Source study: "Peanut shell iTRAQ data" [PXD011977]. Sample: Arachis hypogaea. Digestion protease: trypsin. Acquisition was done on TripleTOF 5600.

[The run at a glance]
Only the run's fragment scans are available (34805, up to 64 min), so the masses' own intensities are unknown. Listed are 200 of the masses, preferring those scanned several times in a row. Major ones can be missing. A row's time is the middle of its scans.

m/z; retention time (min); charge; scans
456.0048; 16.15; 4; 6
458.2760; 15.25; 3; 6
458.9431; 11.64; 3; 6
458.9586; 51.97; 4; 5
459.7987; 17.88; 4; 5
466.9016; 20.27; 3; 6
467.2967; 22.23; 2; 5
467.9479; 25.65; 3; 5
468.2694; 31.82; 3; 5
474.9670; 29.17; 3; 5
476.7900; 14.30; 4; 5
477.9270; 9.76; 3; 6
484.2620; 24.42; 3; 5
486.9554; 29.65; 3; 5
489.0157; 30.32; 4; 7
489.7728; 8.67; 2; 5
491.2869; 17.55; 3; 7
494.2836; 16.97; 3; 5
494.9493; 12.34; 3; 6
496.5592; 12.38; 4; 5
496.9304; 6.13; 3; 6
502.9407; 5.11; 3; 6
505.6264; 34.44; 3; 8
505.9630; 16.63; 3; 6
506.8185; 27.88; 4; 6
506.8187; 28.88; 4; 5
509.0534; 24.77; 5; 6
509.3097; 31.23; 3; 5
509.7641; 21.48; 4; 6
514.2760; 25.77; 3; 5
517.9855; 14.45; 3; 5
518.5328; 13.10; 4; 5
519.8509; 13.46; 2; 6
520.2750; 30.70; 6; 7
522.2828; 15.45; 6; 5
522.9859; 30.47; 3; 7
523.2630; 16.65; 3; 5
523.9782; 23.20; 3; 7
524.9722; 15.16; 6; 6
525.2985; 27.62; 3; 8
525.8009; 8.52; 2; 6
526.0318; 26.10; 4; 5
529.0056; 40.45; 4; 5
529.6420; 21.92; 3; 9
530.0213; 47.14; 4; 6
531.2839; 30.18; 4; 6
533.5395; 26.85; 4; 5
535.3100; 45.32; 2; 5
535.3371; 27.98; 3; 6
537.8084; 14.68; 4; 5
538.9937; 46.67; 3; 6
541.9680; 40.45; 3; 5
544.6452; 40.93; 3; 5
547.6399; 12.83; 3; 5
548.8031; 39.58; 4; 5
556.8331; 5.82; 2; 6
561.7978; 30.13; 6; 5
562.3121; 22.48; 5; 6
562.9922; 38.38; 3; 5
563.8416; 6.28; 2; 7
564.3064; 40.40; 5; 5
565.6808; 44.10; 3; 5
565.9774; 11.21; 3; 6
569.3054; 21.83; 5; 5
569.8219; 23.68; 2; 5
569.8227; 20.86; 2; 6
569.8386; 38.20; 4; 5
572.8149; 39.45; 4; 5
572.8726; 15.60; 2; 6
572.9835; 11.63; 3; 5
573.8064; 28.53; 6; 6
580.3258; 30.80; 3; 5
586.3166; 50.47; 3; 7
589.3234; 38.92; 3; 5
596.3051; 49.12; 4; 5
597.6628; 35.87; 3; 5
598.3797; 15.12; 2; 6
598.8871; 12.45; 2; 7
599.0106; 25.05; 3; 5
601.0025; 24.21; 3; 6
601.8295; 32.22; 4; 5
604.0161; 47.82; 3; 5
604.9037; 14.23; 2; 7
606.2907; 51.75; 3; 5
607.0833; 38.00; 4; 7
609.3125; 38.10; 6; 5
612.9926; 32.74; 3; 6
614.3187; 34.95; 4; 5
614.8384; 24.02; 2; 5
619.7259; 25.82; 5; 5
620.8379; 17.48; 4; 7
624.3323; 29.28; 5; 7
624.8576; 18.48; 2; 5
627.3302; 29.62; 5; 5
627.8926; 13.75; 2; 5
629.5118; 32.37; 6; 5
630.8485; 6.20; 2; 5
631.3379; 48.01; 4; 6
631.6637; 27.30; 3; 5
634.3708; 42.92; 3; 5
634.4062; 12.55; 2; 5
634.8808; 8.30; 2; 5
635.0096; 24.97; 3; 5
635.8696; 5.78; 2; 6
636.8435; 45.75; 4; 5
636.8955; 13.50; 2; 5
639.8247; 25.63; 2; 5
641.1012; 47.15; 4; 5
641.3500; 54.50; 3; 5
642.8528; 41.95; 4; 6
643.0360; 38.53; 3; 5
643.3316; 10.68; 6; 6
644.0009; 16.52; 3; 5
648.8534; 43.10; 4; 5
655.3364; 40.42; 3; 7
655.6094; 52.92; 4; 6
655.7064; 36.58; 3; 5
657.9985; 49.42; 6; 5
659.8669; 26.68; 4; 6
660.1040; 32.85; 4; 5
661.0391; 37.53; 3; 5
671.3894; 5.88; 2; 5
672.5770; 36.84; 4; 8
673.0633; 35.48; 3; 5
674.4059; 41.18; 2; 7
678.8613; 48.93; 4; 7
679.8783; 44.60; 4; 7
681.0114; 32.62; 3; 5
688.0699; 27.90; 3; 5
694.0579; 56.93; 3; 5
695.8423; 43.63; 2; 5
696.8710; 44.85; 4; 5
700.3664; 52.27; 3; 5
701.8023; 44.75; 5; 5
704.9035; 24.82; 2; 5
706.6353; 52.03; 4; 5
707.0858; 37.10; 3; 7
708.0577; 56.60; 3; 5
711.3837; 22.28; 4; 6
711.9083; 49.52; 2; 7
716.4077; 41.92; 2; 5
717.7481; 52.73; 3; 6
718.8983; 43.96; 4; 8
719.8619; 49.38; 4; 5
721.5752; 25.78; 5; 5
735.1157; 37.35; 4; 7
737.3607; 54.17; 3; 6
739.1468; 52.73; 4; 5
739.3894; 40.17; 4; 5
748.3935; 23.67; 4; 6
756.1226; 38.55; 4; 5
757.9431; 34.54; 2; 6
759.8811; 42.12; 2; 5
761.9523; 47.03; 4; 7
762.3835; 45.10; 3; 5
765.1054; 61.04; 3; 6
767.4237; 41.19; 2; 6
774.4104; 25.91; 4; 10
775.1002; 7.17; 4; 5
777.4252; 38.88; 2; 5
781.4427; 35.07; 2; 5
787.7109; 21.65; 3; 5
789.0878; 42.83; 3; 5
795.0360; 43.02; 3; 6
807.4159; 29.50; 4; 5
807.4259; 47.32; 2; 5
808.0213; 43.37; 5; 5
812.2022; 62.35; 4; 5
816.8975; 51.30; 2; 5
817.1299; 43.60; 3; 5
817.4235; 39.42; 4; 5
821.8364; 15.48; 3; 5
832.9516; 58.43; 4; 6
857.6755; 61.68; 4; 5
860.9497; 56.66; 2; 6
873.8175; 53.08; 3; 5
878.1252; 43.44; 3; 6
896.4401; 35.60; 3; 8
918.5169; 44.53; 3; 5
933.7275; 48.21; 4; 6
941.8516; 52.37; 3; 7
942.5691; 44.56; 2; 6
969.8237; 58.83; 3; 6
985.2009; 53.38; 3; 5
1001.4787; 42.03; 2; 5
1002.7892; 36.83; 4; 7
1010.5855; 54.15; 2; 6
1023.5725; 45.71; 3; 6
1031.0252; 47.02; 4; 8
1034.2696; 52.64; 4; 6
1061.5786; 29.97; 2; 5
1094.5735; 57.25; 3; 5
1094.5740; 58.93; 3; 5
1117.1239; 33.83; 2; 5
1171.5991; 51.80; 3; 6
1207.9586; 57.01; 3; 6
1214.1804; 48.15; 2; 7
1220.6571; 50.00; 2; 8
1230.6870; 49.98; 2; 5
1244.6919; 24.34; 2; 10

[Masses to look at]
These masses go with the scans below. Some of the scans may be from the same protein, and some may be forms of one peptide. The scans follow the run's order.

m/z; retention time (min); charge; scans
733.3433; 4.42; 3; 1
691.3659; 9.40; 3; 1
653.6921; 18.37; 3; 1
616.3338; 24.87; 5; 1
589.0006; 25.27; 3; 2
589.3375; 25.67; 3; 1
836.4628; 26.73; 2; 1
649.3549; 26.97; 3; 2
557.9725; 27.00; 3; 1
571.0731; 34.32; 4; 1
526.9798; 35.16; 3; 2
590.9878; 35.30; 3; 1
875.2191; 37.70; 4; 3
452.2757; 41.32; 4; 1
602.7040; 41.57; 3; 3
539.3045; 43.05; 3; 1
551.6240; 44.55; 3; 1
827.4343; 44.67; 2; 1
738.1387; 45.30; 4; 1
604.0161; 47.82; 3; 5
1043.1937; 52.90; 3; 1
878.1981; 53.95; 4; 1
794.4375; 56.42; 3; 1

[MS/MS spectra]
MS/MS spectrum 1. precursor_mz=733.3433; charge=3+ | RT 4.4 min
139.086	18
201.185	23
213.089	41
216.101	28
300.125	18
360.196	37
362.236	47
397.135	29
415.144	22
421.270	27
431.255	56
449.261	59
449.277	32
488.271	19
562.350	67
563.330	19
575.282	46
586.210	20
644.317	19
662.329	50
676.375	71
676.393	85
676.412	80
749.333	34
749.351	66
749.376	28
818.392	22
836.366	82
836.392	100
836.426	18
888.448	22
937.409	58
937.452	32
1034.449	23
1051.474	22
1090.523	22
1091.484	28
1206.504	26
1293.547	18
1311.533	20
Best candidate: [+304.2054]-GSINPDSDGNTSSSSQQGR
Posterior probability: 99%
Fragment matches: y8 at 836.392; b4 at 676.393; b3 at 562.350; y7 at 749.351; b2 at 449.261; b2-H2O at 431.255; y6 at 662.329; b1 at 362.236; y5 at 575.282; PD internal at 213.089; y3 at 360.196; y9 at 937.452; y11-NH3 at 1091.484; a2 at 421.270; y12-NH3 at 1206.504; y10-NH3 at 1034.449; PDSD internal at 415.144; y10 at 1051.474; b8 at 1090.523; PDSDGN internal at 586.210; y6-H2O at 644.317; y13-NH3 at 1293.547

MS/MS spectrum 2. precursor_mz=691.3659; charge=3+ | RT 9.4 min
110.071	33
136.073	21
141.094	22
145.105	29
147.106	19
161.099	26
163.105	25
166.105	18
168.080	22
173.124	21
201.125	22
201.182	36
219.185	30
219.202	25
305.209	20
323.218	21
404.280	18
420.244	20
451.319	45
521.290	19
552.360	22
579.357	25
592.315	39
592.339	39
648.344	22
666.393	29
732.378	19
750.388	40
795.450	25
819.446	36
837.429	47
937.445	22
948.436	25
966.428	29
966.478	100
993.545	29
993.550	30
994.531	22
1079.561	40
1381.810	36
Best candidate: [+304.2054]-SEAASSEIPTENTK[+304.2054]
Posterior probability: 99%
Fragment matches: b7 at 966.478; b6 at 837.429; y1 at 451.319; b5 at 750.388; b8 at 1079.561; b3 at 592.315; y6 at 993.550; y4 at 795.450; y2 at 552.360; b2 at 521.290; b5-H2O at 732.378

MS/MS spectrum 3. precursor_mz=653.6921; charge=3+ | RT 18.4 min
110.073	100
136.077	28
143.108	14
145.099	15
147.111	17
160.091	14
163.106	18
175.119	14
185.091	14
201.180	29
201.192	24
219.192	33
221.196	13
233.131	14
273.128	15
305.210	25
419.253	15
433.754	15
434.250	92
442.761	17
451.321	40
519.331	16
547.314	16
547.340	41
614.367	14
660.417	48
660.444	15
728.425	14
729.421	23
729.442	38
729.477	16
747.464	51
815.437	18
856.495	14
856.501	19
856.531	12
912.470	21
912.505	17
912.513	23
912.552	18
Best candidate: [+304.2054]-EILSHYPSNYK[+304.2054]
Posterior probability: 99%
Fragment matches: immonium H at 110.073; b1 at 434.250; b4 at 747.464; b3 at 660.417; b2 at 547.340; y1 at 451.321; b4-H2O at 729.442; immonium Y at 136.077; y5 at 912.513; b5(2+) at 442.761; b5-H2O(2+) at 433.754; PS internal at 185.091; y3 at 728.425

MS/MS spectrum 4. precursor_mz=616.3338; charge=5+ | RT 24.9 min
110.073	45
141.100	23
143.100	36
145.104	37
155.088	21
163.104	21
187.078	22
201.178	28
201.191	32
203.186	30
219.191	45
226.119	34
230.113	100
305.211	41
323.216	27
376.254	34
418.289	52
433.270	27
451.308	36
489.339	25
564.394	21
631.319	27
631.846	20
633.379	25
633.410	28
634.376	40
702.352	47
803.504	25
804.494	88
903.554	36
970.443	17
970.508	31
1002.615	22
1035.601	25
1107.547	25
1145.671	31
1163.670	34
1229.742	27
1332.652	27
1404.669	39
Best candidate: [+304.2054]-QFFQDHPGAAPITTVQGEELRK[+304.2054]
Posterior probability: 90%
Fragment matches: b10(2+) at 702.352; immonium H at 110.073; intact tag at 305.211; PGA internal at 226.119; y7 at 1163.670; y7-H2O at 1145.671; b5 at 970.508; b8(2+) at 631.319; b9 at 1332.652; b1 at 433.270; y6 at 1035.601; b6 at 1107.547

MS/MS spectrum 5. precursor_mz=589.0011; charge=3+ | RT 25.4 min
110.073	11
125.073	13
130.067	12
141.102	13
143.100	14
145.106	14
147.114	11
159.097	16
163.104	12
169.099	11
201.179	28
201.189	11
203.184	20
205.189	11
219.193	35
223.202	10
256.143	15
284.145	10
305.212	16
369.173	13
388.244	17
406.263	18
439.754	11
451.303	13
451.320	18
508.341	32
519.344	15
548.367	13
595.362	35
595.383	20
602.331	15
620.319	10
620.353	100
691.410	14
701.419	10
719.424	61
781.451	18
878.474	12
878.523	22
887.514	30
Best candidate: [+304.2054]-TVDVPAPWSGK[+304.2054]
Posterior probability: 99%
Fragment matches: b3 at 620.353; b4 at 719.424; y3 at 595.362; y2 at 508.341; b6 at 887.514; b1 at 406.263; y1 at 451.320; y4 at 781.451; intact tag at 305.212; PA-CO internal at 141.102; PA internal at 169.099; y5(2+) at 439.754; b4-H2O at 701.419

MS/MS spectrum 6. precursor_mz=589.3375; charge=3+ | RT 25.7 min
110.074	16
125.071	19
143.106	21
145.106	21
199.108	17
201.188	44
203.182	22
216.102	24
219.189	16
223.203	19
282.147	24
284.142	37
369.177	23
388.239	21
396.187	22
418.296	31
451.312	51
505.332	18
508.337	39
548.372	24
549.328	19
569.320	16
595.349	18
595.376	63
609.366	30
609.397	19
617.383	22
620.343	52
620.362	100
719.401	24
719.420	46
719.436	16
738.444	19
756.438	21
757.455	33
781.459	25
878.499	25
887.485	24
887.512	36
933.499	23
Best candidate: [+304.2054]-TVDVPAPWSGK[+304.2054] via the M+1 peak
Posterior probability: 99%
Fragment matches: b3 at 620.362; y3 at 595.376; y1 at 451.312; b4 at 719.420; y2 at 508.337; b6 at 887.512; y4 at 781.459; y5 at 878.499; b2 at 505.332

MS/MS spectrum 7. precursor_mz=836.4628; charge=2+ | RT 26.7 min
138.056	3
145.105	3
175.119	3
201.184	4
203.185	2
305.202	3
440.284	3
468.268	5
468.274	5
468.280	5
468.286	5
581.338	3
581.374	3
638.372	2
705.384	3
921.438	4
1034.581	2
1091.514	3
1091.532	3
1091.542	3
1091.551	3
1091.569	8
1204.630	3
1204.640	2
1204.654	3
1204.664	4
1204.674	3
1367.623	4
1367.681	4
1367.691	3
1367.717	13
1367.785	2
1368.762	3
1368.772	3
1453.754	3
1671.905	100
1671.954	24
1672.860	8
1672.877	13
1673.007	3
Best candidate: [+304.2054]-YIGLSEASASTIR
Posterior probability: 90%
Fragment matches: y11 at 1091.569; b1 at 468.274; y12 at 1204.654; a1 at 440.284; y7 at 705.384; y1 at 175.119; b3 at 638.372

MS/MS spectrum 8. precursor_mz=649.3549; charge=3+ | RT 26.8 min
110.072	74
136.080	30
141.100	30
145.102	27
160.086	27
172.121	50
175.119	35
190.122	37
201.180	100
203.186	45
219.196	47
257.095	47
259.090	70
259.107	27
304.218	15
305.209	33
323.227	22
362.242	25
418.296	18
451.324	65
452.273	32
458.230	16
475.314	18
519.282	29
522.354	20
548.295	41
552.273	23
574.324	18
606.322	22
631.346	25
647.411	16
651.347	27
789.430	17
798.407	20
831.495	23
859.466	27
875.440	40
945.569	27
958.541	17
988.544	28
Best candidate: [+304.2054]-GGETPIVLSHVVYDR
Posterior probability: 99%
Fragment matches: immonium H at 110.072; b3 at 548.295; y7 at 875.440; y1 at 175.119; intact tag at 305.209; y5 at 651.347; b6 at 859.466; b4-H2O at 631.346; y4 at 552.273; b7 at 958.541

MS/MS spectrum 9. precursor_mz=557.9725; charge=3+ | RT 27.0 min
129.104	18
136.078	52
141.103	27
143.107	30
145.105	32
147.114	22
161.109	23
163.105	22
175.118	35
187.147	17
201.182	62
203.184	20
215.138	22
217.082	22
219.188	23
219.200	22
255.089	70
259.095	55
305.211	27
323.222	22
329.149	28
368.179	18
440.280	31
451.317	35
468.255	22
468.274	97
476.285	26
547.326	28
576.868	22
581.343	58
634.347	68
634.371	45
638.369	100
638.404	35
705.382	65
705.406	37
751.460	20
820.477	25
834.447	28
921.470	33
The same neutral mass as scan 7, at another charge and at about the same time. The peaks in common include scan 7's b1, b3, y1 and y7.
Best candidate: [+304.2054]-YIGLSEASASTIR
Posterior probability: 99%
Fragment matches: b3 at 638.369; b1 at 468.274; y6 at 634.347; y7 at 705.382; immonium Y at 136.078; y1 at 175.118; y9 at 921.470; a1 at 440.280; y5 at 547.326; y8 at 834.447; intact tag at 305.211; y4 at 476.285; b5-H2O at 820.477; SE internal at 217.082; TI internal at 215.138; b4 at 751.460

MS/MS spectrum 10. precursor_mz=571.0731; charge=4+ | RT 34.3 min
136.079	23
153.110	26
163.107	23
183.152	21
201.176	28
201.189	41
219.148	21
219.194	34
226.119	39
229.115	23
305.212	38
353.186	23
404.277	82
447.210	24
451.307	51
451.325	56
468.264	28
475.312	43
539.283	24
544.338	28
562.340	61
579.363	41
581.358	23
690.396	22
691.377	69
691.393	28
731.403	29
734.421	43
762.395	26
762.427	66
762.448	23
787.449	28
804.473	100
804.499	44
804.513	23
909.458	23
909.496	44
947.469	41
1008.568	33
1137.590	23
Best candidate: [+304.2054]-VASEAFVEIQVPQQK[+304.2054]
Posterior probability: 99%
Fragment matches: b1 at 404.277; b5 at 762.427; b3 at 562.340; y1 at 451.325; y4 at 804.499; b6 at 909.496; b2 at 475.312; intact tag at 305.212; b7 at 1008.568; y4-NH3 at 787.449; b4 at 691.393; b3-H2O at 544.338; b8 at 1137.590; y3-NH3 at 690.396

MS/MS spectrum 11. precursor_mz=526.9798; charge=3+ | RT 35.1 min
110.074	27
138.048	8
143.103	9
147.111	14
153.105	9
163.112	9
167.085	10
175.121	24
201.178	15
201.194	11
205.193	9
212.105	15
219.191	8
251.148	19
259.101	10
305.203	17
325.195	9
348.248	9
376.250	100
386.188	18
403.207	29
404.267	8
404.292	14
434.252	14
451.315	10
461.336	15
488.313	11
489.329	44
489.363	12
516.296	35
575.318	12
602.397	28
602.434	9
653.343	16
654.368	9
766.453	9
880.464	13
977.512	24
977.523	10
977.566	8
Best candidate: [+304.2054]-AIIPNLHLPMR
Posterior probability: 99%
Fragment matches: b1 at 376.250; b2 at 489.329; y4 at 516.296; y3 at 403.207; immonium H at 110.074; y1 at 175.121; LH internal at 251.148; y3-NH3 at 386.188; y5 at 653.343; a2 at 461.336; y7 at 880.464; y8 at 977.523; y6 at 766.453; a1 at 348.248

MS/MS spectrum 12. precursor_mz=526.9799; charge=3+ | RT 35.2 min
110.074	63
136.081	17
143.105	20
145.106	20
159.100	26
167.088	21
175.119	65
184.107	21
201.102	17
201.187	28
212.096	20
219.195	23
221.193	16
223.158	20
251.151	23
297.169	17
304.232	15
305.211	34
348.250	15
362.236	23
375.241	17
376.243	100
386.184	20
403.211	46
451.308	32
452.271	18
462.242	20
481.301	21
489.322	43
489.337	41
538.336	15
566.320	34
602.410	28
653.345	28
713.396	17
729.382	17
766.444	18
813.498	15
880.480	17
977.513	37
The same precursor as scan 11 and at about the same time. Recurring here: that scan's b1, b2, y1, y3, y5, y6 and y7.
Best candidate: [+304.2054]-AIIPNLHLPMR
Posterior probability: 99%
Fragment matches: b1 at 376.243; y1 at 175.119; immonium H at 110.074; y3 at 403.211; b2 at 489.337; intact tag at 305.211; b3 at 602.410; y5 at 653.345; LH internal at 251.151; y3-NH3 at 386.184; PNLH internal at 462.242; y6 at 766.444; y7 at 880.480; a1 at 348.250; b5 at 813.498

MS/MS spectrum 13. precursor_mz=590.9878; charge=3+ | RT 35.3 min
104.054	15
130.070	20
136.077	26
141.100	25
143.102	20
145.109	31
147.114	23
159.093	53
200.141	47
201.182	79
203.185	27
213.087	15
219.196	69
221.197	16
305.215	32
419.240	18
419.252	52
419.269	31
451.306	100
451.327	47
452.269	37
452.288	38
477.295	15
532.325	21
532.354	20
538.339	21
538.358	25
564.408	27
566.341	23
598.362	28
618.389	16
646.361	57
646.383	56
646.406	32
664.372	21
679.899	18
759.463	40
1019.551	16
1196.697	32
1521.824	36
Best candidate: [+304.2054]-NLNLMEWDK[+304.2054]
Posterior probability: 80%
Close rivals: other (prob. 20%)
Fragment matches: b3 at 646.383; immonium W at 159.093; b1 at 419.252; y1 at 451.327; b4 at 759.463; intact tag at 305.215; y2 at 566.341; b6 at 1019.551; a3 at 618.389; immonium M at 104.054

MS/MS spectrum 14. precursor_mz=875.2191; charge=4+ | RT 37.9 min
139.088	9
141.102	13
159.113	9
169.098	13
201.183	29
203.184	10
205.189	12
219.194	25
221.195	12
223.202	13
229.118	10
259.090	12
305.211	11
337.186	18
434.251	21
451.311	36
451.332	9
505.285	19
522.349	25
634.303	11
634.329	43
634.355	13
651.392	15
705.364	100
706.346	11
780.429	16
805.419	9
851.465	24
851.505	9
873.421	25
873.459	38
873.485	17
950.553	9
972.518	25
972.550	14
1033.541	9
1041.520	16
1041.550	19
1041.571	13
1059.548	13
Best candidate: [+304.2054]-NPLSGM[+15.9949]MFSRK[+304.2054]MLEATELGAEQ[+0.9840]K[+304.2054]
Posterior probability: 10%
Close rivals: [+304.2054]-NPLSGMM[+15.9949]FSRK[+304.2054]MLEATELGAEQ[+0.9840]K[+304.2054] (prob. 10%); [+304.2054]-NPLSGMMFSRK[+304.2054]M[+15.9949]LEATELGAEQ[+0.9840]K[+304.2054] (prob. 5%); other (prob. 75%)
The peaks do not settle the modification site.
Fragment matches for the leading candidate: y1 at 451.311; y4 at 780.429; intact tag at 305.211; y6 at 950.553

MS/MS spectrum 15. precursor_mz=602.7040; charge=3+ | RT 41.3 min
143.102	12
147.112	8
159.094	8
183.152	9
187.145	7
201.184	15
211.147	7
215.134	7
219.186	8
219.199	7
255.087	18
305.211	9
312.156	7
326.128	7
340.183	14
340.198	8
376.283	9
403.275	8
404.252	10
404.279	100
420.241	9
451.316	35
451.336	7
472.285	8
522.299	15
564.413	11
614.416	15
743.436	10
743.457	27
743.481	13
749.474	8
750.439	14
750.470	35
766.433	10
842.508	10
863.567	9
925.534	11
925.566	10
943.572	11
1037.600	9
Best candidate: [+304.2054]-VPIEVTIGELK[+304.2054]
Posterior probability: 99%
Fragment matches: b1 at 404.279; y1 at 451.316; y4 at 750.470; b4 at 743.457; b3 at 614.416; PIE internal at 340.183; b6 at 943.572; b6-H2O at 925.566; intact tag at 305.211; a1 at 376.283

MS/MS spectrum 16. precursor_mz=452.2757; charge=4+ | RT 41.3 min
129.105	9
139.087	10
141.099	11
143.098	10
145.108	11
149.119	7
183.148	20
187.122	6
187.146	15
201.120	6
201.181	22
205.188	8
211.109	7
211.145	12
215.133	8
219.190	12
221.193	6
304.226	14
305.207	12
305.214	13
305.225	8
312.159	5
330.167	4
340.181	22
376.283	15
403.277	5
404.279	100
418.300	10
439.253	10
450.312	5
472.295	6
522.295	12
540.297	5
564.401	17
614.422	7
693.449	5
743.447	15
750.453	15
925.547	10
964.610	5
The same neutral mass as scan 15, in a different charge state and at about the same time. Shared peaks include that scan's b1, b3, b4 and y4.
Best candidate: [+304.2054]-VPIEVTIGELK[+304.2054]
Posterior probability: 99%
Fragment matches: b1 at 404.279; y2 at 564.401; b4 at 743.447; a1 at 376.283; y4 at 750.453; intact tag at 305.214; PIEV internal at 439.253; b3 at 614.422; y6 at 964.610; y3 at 693.449; EVT internal at 330.167

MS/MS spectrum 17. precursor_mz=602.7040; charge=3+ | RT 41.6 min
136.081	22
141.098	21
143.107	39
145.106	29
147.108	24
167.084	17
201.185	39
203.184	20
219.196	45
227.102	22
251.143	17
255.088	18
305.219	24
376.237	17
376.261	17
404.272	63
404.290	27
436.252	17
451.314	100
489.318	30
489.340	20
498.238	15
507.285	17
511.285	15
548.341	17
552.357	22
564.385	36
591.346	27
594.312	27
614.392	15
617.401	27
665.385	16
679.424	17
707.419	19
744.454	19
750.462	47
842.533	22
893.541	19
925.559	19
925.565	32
Best candidate: [+304.2054]-VPIEVTIGELK[+304.2054]
Posterior probability: 70%
Close rivals: other (prob. 30%)
Fragment matches: y1 at 451.314; y4 at 750.462; b6-H2O at 925.565; b5 at 842.533

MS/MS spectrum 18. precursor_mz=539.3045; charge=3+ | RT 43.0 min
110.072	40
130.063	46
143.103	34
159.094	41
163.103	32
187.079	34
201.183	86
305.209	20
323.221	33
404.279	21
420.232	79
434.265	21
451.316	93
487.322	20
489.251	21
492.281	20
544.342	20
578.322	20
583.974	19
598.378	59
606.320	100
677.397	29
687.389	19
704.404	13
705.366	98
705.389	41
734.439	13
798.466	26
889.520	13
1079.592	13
Best candidate: [+304.2054]-DWVLAEFK[+304.2054]
Posterior probability: 95%
Fragment matches: b2 at 606.320; y1 at 451.316; b1 at 420.232; y2 at 598.378; b3 at 705.389; immonium W at 159.094; a3 at 677.397; y4 at 798.466; a2 at 578.322; b3-H2O at 687.389; b5 at 889.520

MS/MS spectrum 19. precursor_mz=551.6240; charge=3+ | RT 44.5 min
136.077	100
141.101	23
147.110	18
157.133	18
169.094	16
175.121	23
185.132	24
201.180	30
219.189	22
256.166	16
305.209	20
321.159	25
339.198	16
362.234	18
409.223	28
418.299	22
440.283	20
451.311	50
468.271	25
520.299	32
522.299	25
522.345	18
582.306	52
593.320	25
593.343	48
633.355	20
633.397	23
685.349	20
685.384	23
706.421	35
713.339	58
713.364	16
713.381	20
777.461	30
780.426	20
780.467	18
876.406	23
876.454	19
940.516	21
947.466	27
Best candidate: [+304.2054]-YGGMYALALAYR
Posterior probability: 99%
Fragment matches: immonium Y at 136.077; y5 at 593.343; y6 at 706.421; y7 at 777.461; y3 at 409.223; b6 at 947.466; b1 at 468.271; y2-NH3 at 321.159; y4 at 522.299; y1 at 175.121; b5 at 876.406; y8 at 940.516; a1 at 440.283; ALA internal at 256.166; b4 at 713.364

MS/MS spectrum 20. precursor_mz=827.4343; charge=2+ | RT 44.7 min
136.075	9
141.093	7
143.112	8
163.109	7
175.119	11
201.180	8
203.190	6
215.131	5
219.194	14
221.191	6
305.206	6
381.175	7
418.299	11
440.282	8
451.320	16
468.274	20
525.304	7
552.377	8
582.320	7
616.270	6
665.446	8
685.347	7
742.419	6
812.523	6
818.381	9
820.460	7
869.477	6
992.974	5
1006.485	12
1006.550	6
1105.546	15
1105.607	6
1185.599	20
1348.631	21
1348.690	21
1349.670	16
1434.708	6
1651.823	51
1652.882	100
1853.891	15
Best candidate: [+304.2054]-YGGMYALALAYR via the M+1 peak
Posterior probability: 55%
Close rivals: other (prob. 45%)
Fragment matches: parent at 1652.882; b1 at 468.274; y11 at 1185.599; y1 at 175.119; immonium Y at 136.075; a1 at 440.282; b3 at 582.320; b2 at 525.304

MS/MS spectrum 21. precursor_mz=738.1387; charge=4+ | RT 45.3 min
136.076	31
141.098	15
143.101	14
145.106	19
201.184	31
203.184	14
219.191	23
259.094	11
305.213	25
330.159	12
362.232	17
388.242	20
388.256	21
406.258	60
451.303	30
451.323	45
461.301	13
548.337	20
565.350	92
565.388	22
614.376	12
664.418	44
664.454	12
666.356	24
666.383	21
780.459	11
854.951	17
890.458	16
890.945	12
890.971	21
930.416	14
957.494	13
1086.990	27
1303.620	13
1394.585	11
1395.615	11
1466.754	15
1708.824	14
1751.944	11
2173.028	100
Best candidate: [+304.2054]-TPYLPDGRFDLEAYDDLVNK[+304.2054]
Posterior probability: 90%
Fragment matches: b16 at 2173.028; y2 at 565.350; b1 at 406.258; y1 at 451.323; y3 at 664.418; immonium Y at 136.076; intact tag at 305.213; b3 at 666.383; y2-NH3 at 548.337; b12(2+) at 854.951; b13(2+) at 890.458; b10 at 1466.754

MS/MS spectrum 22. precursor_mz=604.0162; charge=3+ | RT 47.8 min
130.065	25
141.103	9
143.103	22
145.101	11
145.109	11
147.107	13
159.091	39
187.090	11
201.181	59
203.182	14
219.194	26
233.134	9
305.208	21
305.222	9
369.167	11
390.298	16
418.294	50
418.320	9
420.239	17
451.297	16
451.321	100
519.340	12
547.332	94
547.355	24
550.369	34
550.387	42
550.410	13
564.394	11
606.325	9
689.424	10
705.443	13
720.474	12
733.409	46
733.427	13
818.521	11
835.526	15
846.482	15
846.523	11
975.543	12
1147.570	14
Best candidate: [+304.2054]-LEWLEN[+0.9840]GIVK[+304.2054]
Posterior probability: 95%
Fragment matches: y1 at 451.321; b2 at 547.332; b1 at 418.294; y2 at 550.387; immonium W at 159.091; a1 at 390.298; y5 at 835.526; b3 at 733.427; b5 at 975.543; a2 at 519.340

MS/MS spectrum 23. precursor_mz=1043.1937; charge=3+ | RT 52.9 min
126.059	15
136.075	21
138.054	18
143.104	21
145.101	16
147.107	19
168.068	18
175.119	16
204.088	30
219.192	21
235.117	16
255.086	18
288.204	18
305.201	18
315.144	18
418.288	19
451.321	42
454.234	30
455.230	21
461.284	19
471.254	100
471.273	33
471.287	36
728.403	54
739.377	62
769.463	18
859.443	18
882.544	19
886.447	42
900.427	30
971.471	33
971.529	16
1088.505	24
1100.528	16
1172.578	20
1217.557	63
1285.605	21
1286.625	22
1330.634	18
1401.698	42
Best candidate: [+304.2054]-GTFEFSDELANLTINAEAGDSAVPAQR
Posterior probability: 90%
Fragment matches: b8 at 1217.557; y7 at 728.403; b5 at 886.447; b10 at 1401.698; y4 at 471.273; y10 at 971.471; y4-NH3 at 454.234; b7 at 1088.505; y13 at 1285.605; b9 at 1330.634; y11 at 1100.528; y1 at 175.119

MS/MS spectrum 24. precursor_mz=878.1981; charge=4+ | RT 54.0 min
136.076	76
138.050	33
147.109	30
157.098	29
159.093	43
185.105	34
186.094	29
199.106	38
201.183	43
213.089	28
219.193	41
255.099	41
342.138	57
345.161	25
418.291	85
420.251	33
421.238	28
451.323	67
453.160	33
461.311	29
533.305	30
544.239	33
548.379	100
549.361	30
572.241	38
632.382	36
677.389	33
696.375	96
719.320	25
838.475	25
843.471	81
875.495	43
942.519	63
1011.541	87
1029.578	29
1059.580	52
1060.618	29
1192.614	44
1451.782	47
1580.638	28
Best candidate: [+304.2054]-LYDFVSYPSQEPDEMVFVPSPTEPK[+304.2054]
Posterior probability: 90%
Fragment matches: y2 at 548.379; b3 at 696.375; b6-H2O at 1011.541; b1 at 418.291; b4 at 843.471; immonium Y at 136.076; y1 at 451.323; b5 at 942.519; y7 at 1059.580; b7 at 1192.614; PT internal at 199.106

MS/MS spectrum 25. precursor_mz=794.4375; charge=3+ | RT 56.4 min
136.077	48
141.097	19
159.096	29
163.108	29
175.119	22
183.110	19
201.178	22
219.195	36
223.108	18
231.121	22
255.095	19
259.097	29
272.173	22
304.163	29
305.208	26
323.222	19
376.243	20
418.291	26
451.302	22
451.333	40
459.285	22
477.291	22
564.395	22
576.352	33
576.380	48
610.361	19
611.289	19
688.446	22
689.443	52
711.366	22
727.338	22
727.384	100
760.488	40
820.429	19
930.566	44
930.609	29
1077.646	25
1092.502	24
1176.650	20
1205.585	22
Best candidate: [+304.2054]-TAVLALGFVLYSDPEQTPR
Posterior probability: 99%
Fragment matches: y6 at 727.384; b4 at 689.443; immonium Y at 136.077; b5 at 760.488; b7 at 930.609; b8 at 1077.646; y9 at 1092.502; b2 at 477.291; y1 at 175.119; y2 at 272.173; b2-H2O at 459.285; y10 at 1205.585

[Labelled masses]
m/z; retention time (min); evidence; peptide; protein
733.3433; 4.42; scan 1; [+304.2054]-GSINPDSDGNTSSSSQQGR; TPX2 C-terminal domain-containing protein (A0A444YV50)
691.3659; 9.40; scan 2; [+304.2054]-SEAASSEIPTENTK[+304.2054]; TPX2 C-terminal domain-containing protein (A0A444YV50)
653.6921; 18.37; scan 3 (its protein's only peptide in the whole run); [+304.2054]-EILSHYPSNYK[+304.2054]; Large ribosomal subunit protein uL30 N-terminal eukaryotes domain-containing protein (A0A445BU40) (rests on one peptide)
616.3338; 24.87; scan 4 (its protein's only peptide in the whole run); [+304.2054]-QFFQDHPGAAPITTVQGEELRK[+304.2054]; Rac-like GTP-binding protein (A0A445E378) (rests on one peptide)
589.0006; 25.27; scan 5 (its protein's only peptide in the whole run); [+304.2054]-TVDVPAPWSGK[+304.2054]; Thaumatin-like protein (A0A445E6Y1) (rests on one peptide)
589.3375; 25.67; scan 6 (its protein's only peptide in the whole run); [+304.2054]-TVDVPAPWSGK[+304.2054] via the M+1 peak; Thaumatin-like protein (A0A445E6Y1) (rests on one peptide)
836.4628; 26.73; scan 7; [+304.2054]-YIGLSEASASTIR; SWIM-type domain-containing protein (A0A445DAI2)
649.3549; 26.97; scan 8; [+304.2054]-GGETPIVLSHVVYDR; TauD/TfdA-like domain-containing protein (A0A445CFH3)
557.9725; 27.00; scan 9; [+304.2054]-YIGLSEASASTIR; SWIM-type domain-containing protein (A0A445DAI2)
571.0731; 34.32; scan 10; [+304.2054]-VASEAFVEIQVPQQK[+304.2054]; TauD/TfdA-like domain-containing protein (A0A445CFH3)
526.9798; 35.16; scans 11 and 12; [+304.2054]-AIIPNLHLPMR; 4-hydroxy-tetrahydrodipicolinate synthase (A0A444XWV8)
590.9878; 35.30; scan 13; [+304.2054]-NLNLMEWDK[+304.2054] (uncertain); glutamate--tRNA ligase (A0A445BLF5), if the peptide is right
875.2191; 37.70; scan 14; [+304.2054]-NPLSGM[+15.9949]MFSRK[+304.2054]MLEATELGAEQ[+0.9840]K[+304.2054] (only a guess); glutamate--tRNA ligase (A0A445BLF5), if the peptide is right
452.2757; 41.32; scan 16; [+304.2054]-VPIEVTIGELK[+304.2054]; SWIM-type domain-containing protein (A0A445DAI2)
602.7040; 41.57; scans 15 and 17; [+304.2054]-VPIEVTIGELK[+304.2054]; SWIM-type domain-containing protein (A0A445DAI2)
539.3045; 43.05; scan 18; [+304.2054]-DWVLAEFK[+304.2054]; a variant or close relative of RNA helicase (A0A445BUS5)
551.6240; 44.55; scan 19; [+304.2054]-YGGMYALALAYR; 26S proteasome non-ATPase regulatory subunit 1 homolog (A0A444ZUD7)
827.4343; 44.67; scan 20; [+304.2054]-YGGMYALALAYR via the M+1 peak (uncertain); 26S proteasome non-ATPase regulatory subunit 1 homolog (A0A444ZUD7), if the peptide is right
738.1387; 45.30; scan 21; [+304.2054]-TPYLPDGRFDLEAYDDLVNK[+304.2054]; 4-hydroxy-tetrahydrodipicolinate synthase (A0A444XWV8)
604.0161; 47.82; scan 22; [+304.2054]-LEWLEN[+0.9840]GIVK[+304.2054]; TauD/TfdA-like domain-containing protein (A0A445CFH3)
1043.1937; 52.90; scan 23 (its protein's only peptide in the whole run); [+304.2054]-GTFEFSDELANLTINAEAGDSAVPAQR; Beta-adaptin-like protein (A0A445B4A4) (rests on one peptide)
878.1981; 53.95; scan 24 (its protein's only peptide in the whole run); [+304.2054]-LYDFVSYPSQEPDEMVFVPSPTEPK[+304.2054]; Mediator-associated protein (A0A445EIP6) (rests on one peptide)
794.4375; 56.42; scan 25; [+304.2054]-TAVLALGFVLYSDPEQTPR; 26S proteasome non-ATPase regulatory subunit 1 homolog (A0A444ZUD7)

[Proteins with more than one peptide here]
- Scans 1 and 2: 2 peptides of TPX2 C-terminal domain-containing protein (Ahy_B06g085579, A0A444YV50). These scans cover residues 169-182 and 310-328 of its 465 residues.
- Scans 7, 9, 15 and 16: 2 peptides of SWIM-type domain-containing protein (Ahy_A04g017250, A0A445DAI2). These scans cover residues 153-165 and 499-509 of its 2550 residues. Scan 17 may belong here too.
- Scans 8, 10 and 22: 3 peptides of TauD/TfdA-like domain-containing protein (Ahy_A07g036206, A0A445CFH3). These scans cover residues 2-16, 138-152 and 211-220 of its 315 residues.
- Scans 11, 12 and 21: 2 peptides of 4-hydroxy-tetrahydrodipicolinate synthase (Ahy_B08g089121, A0A444XWV8). These scans cover residues 61-71 and 95-114 of its 386 residues.
- Scans 19 and 25: 2 peptides of 26S proteasome non-ATPase regulatory subunit 1 homolog (Ahy_B03g062436, A0A444ZUD7). These scans cover residues 619-630 and 656-674 of its 1027 residues. Scan 20 may belong here too.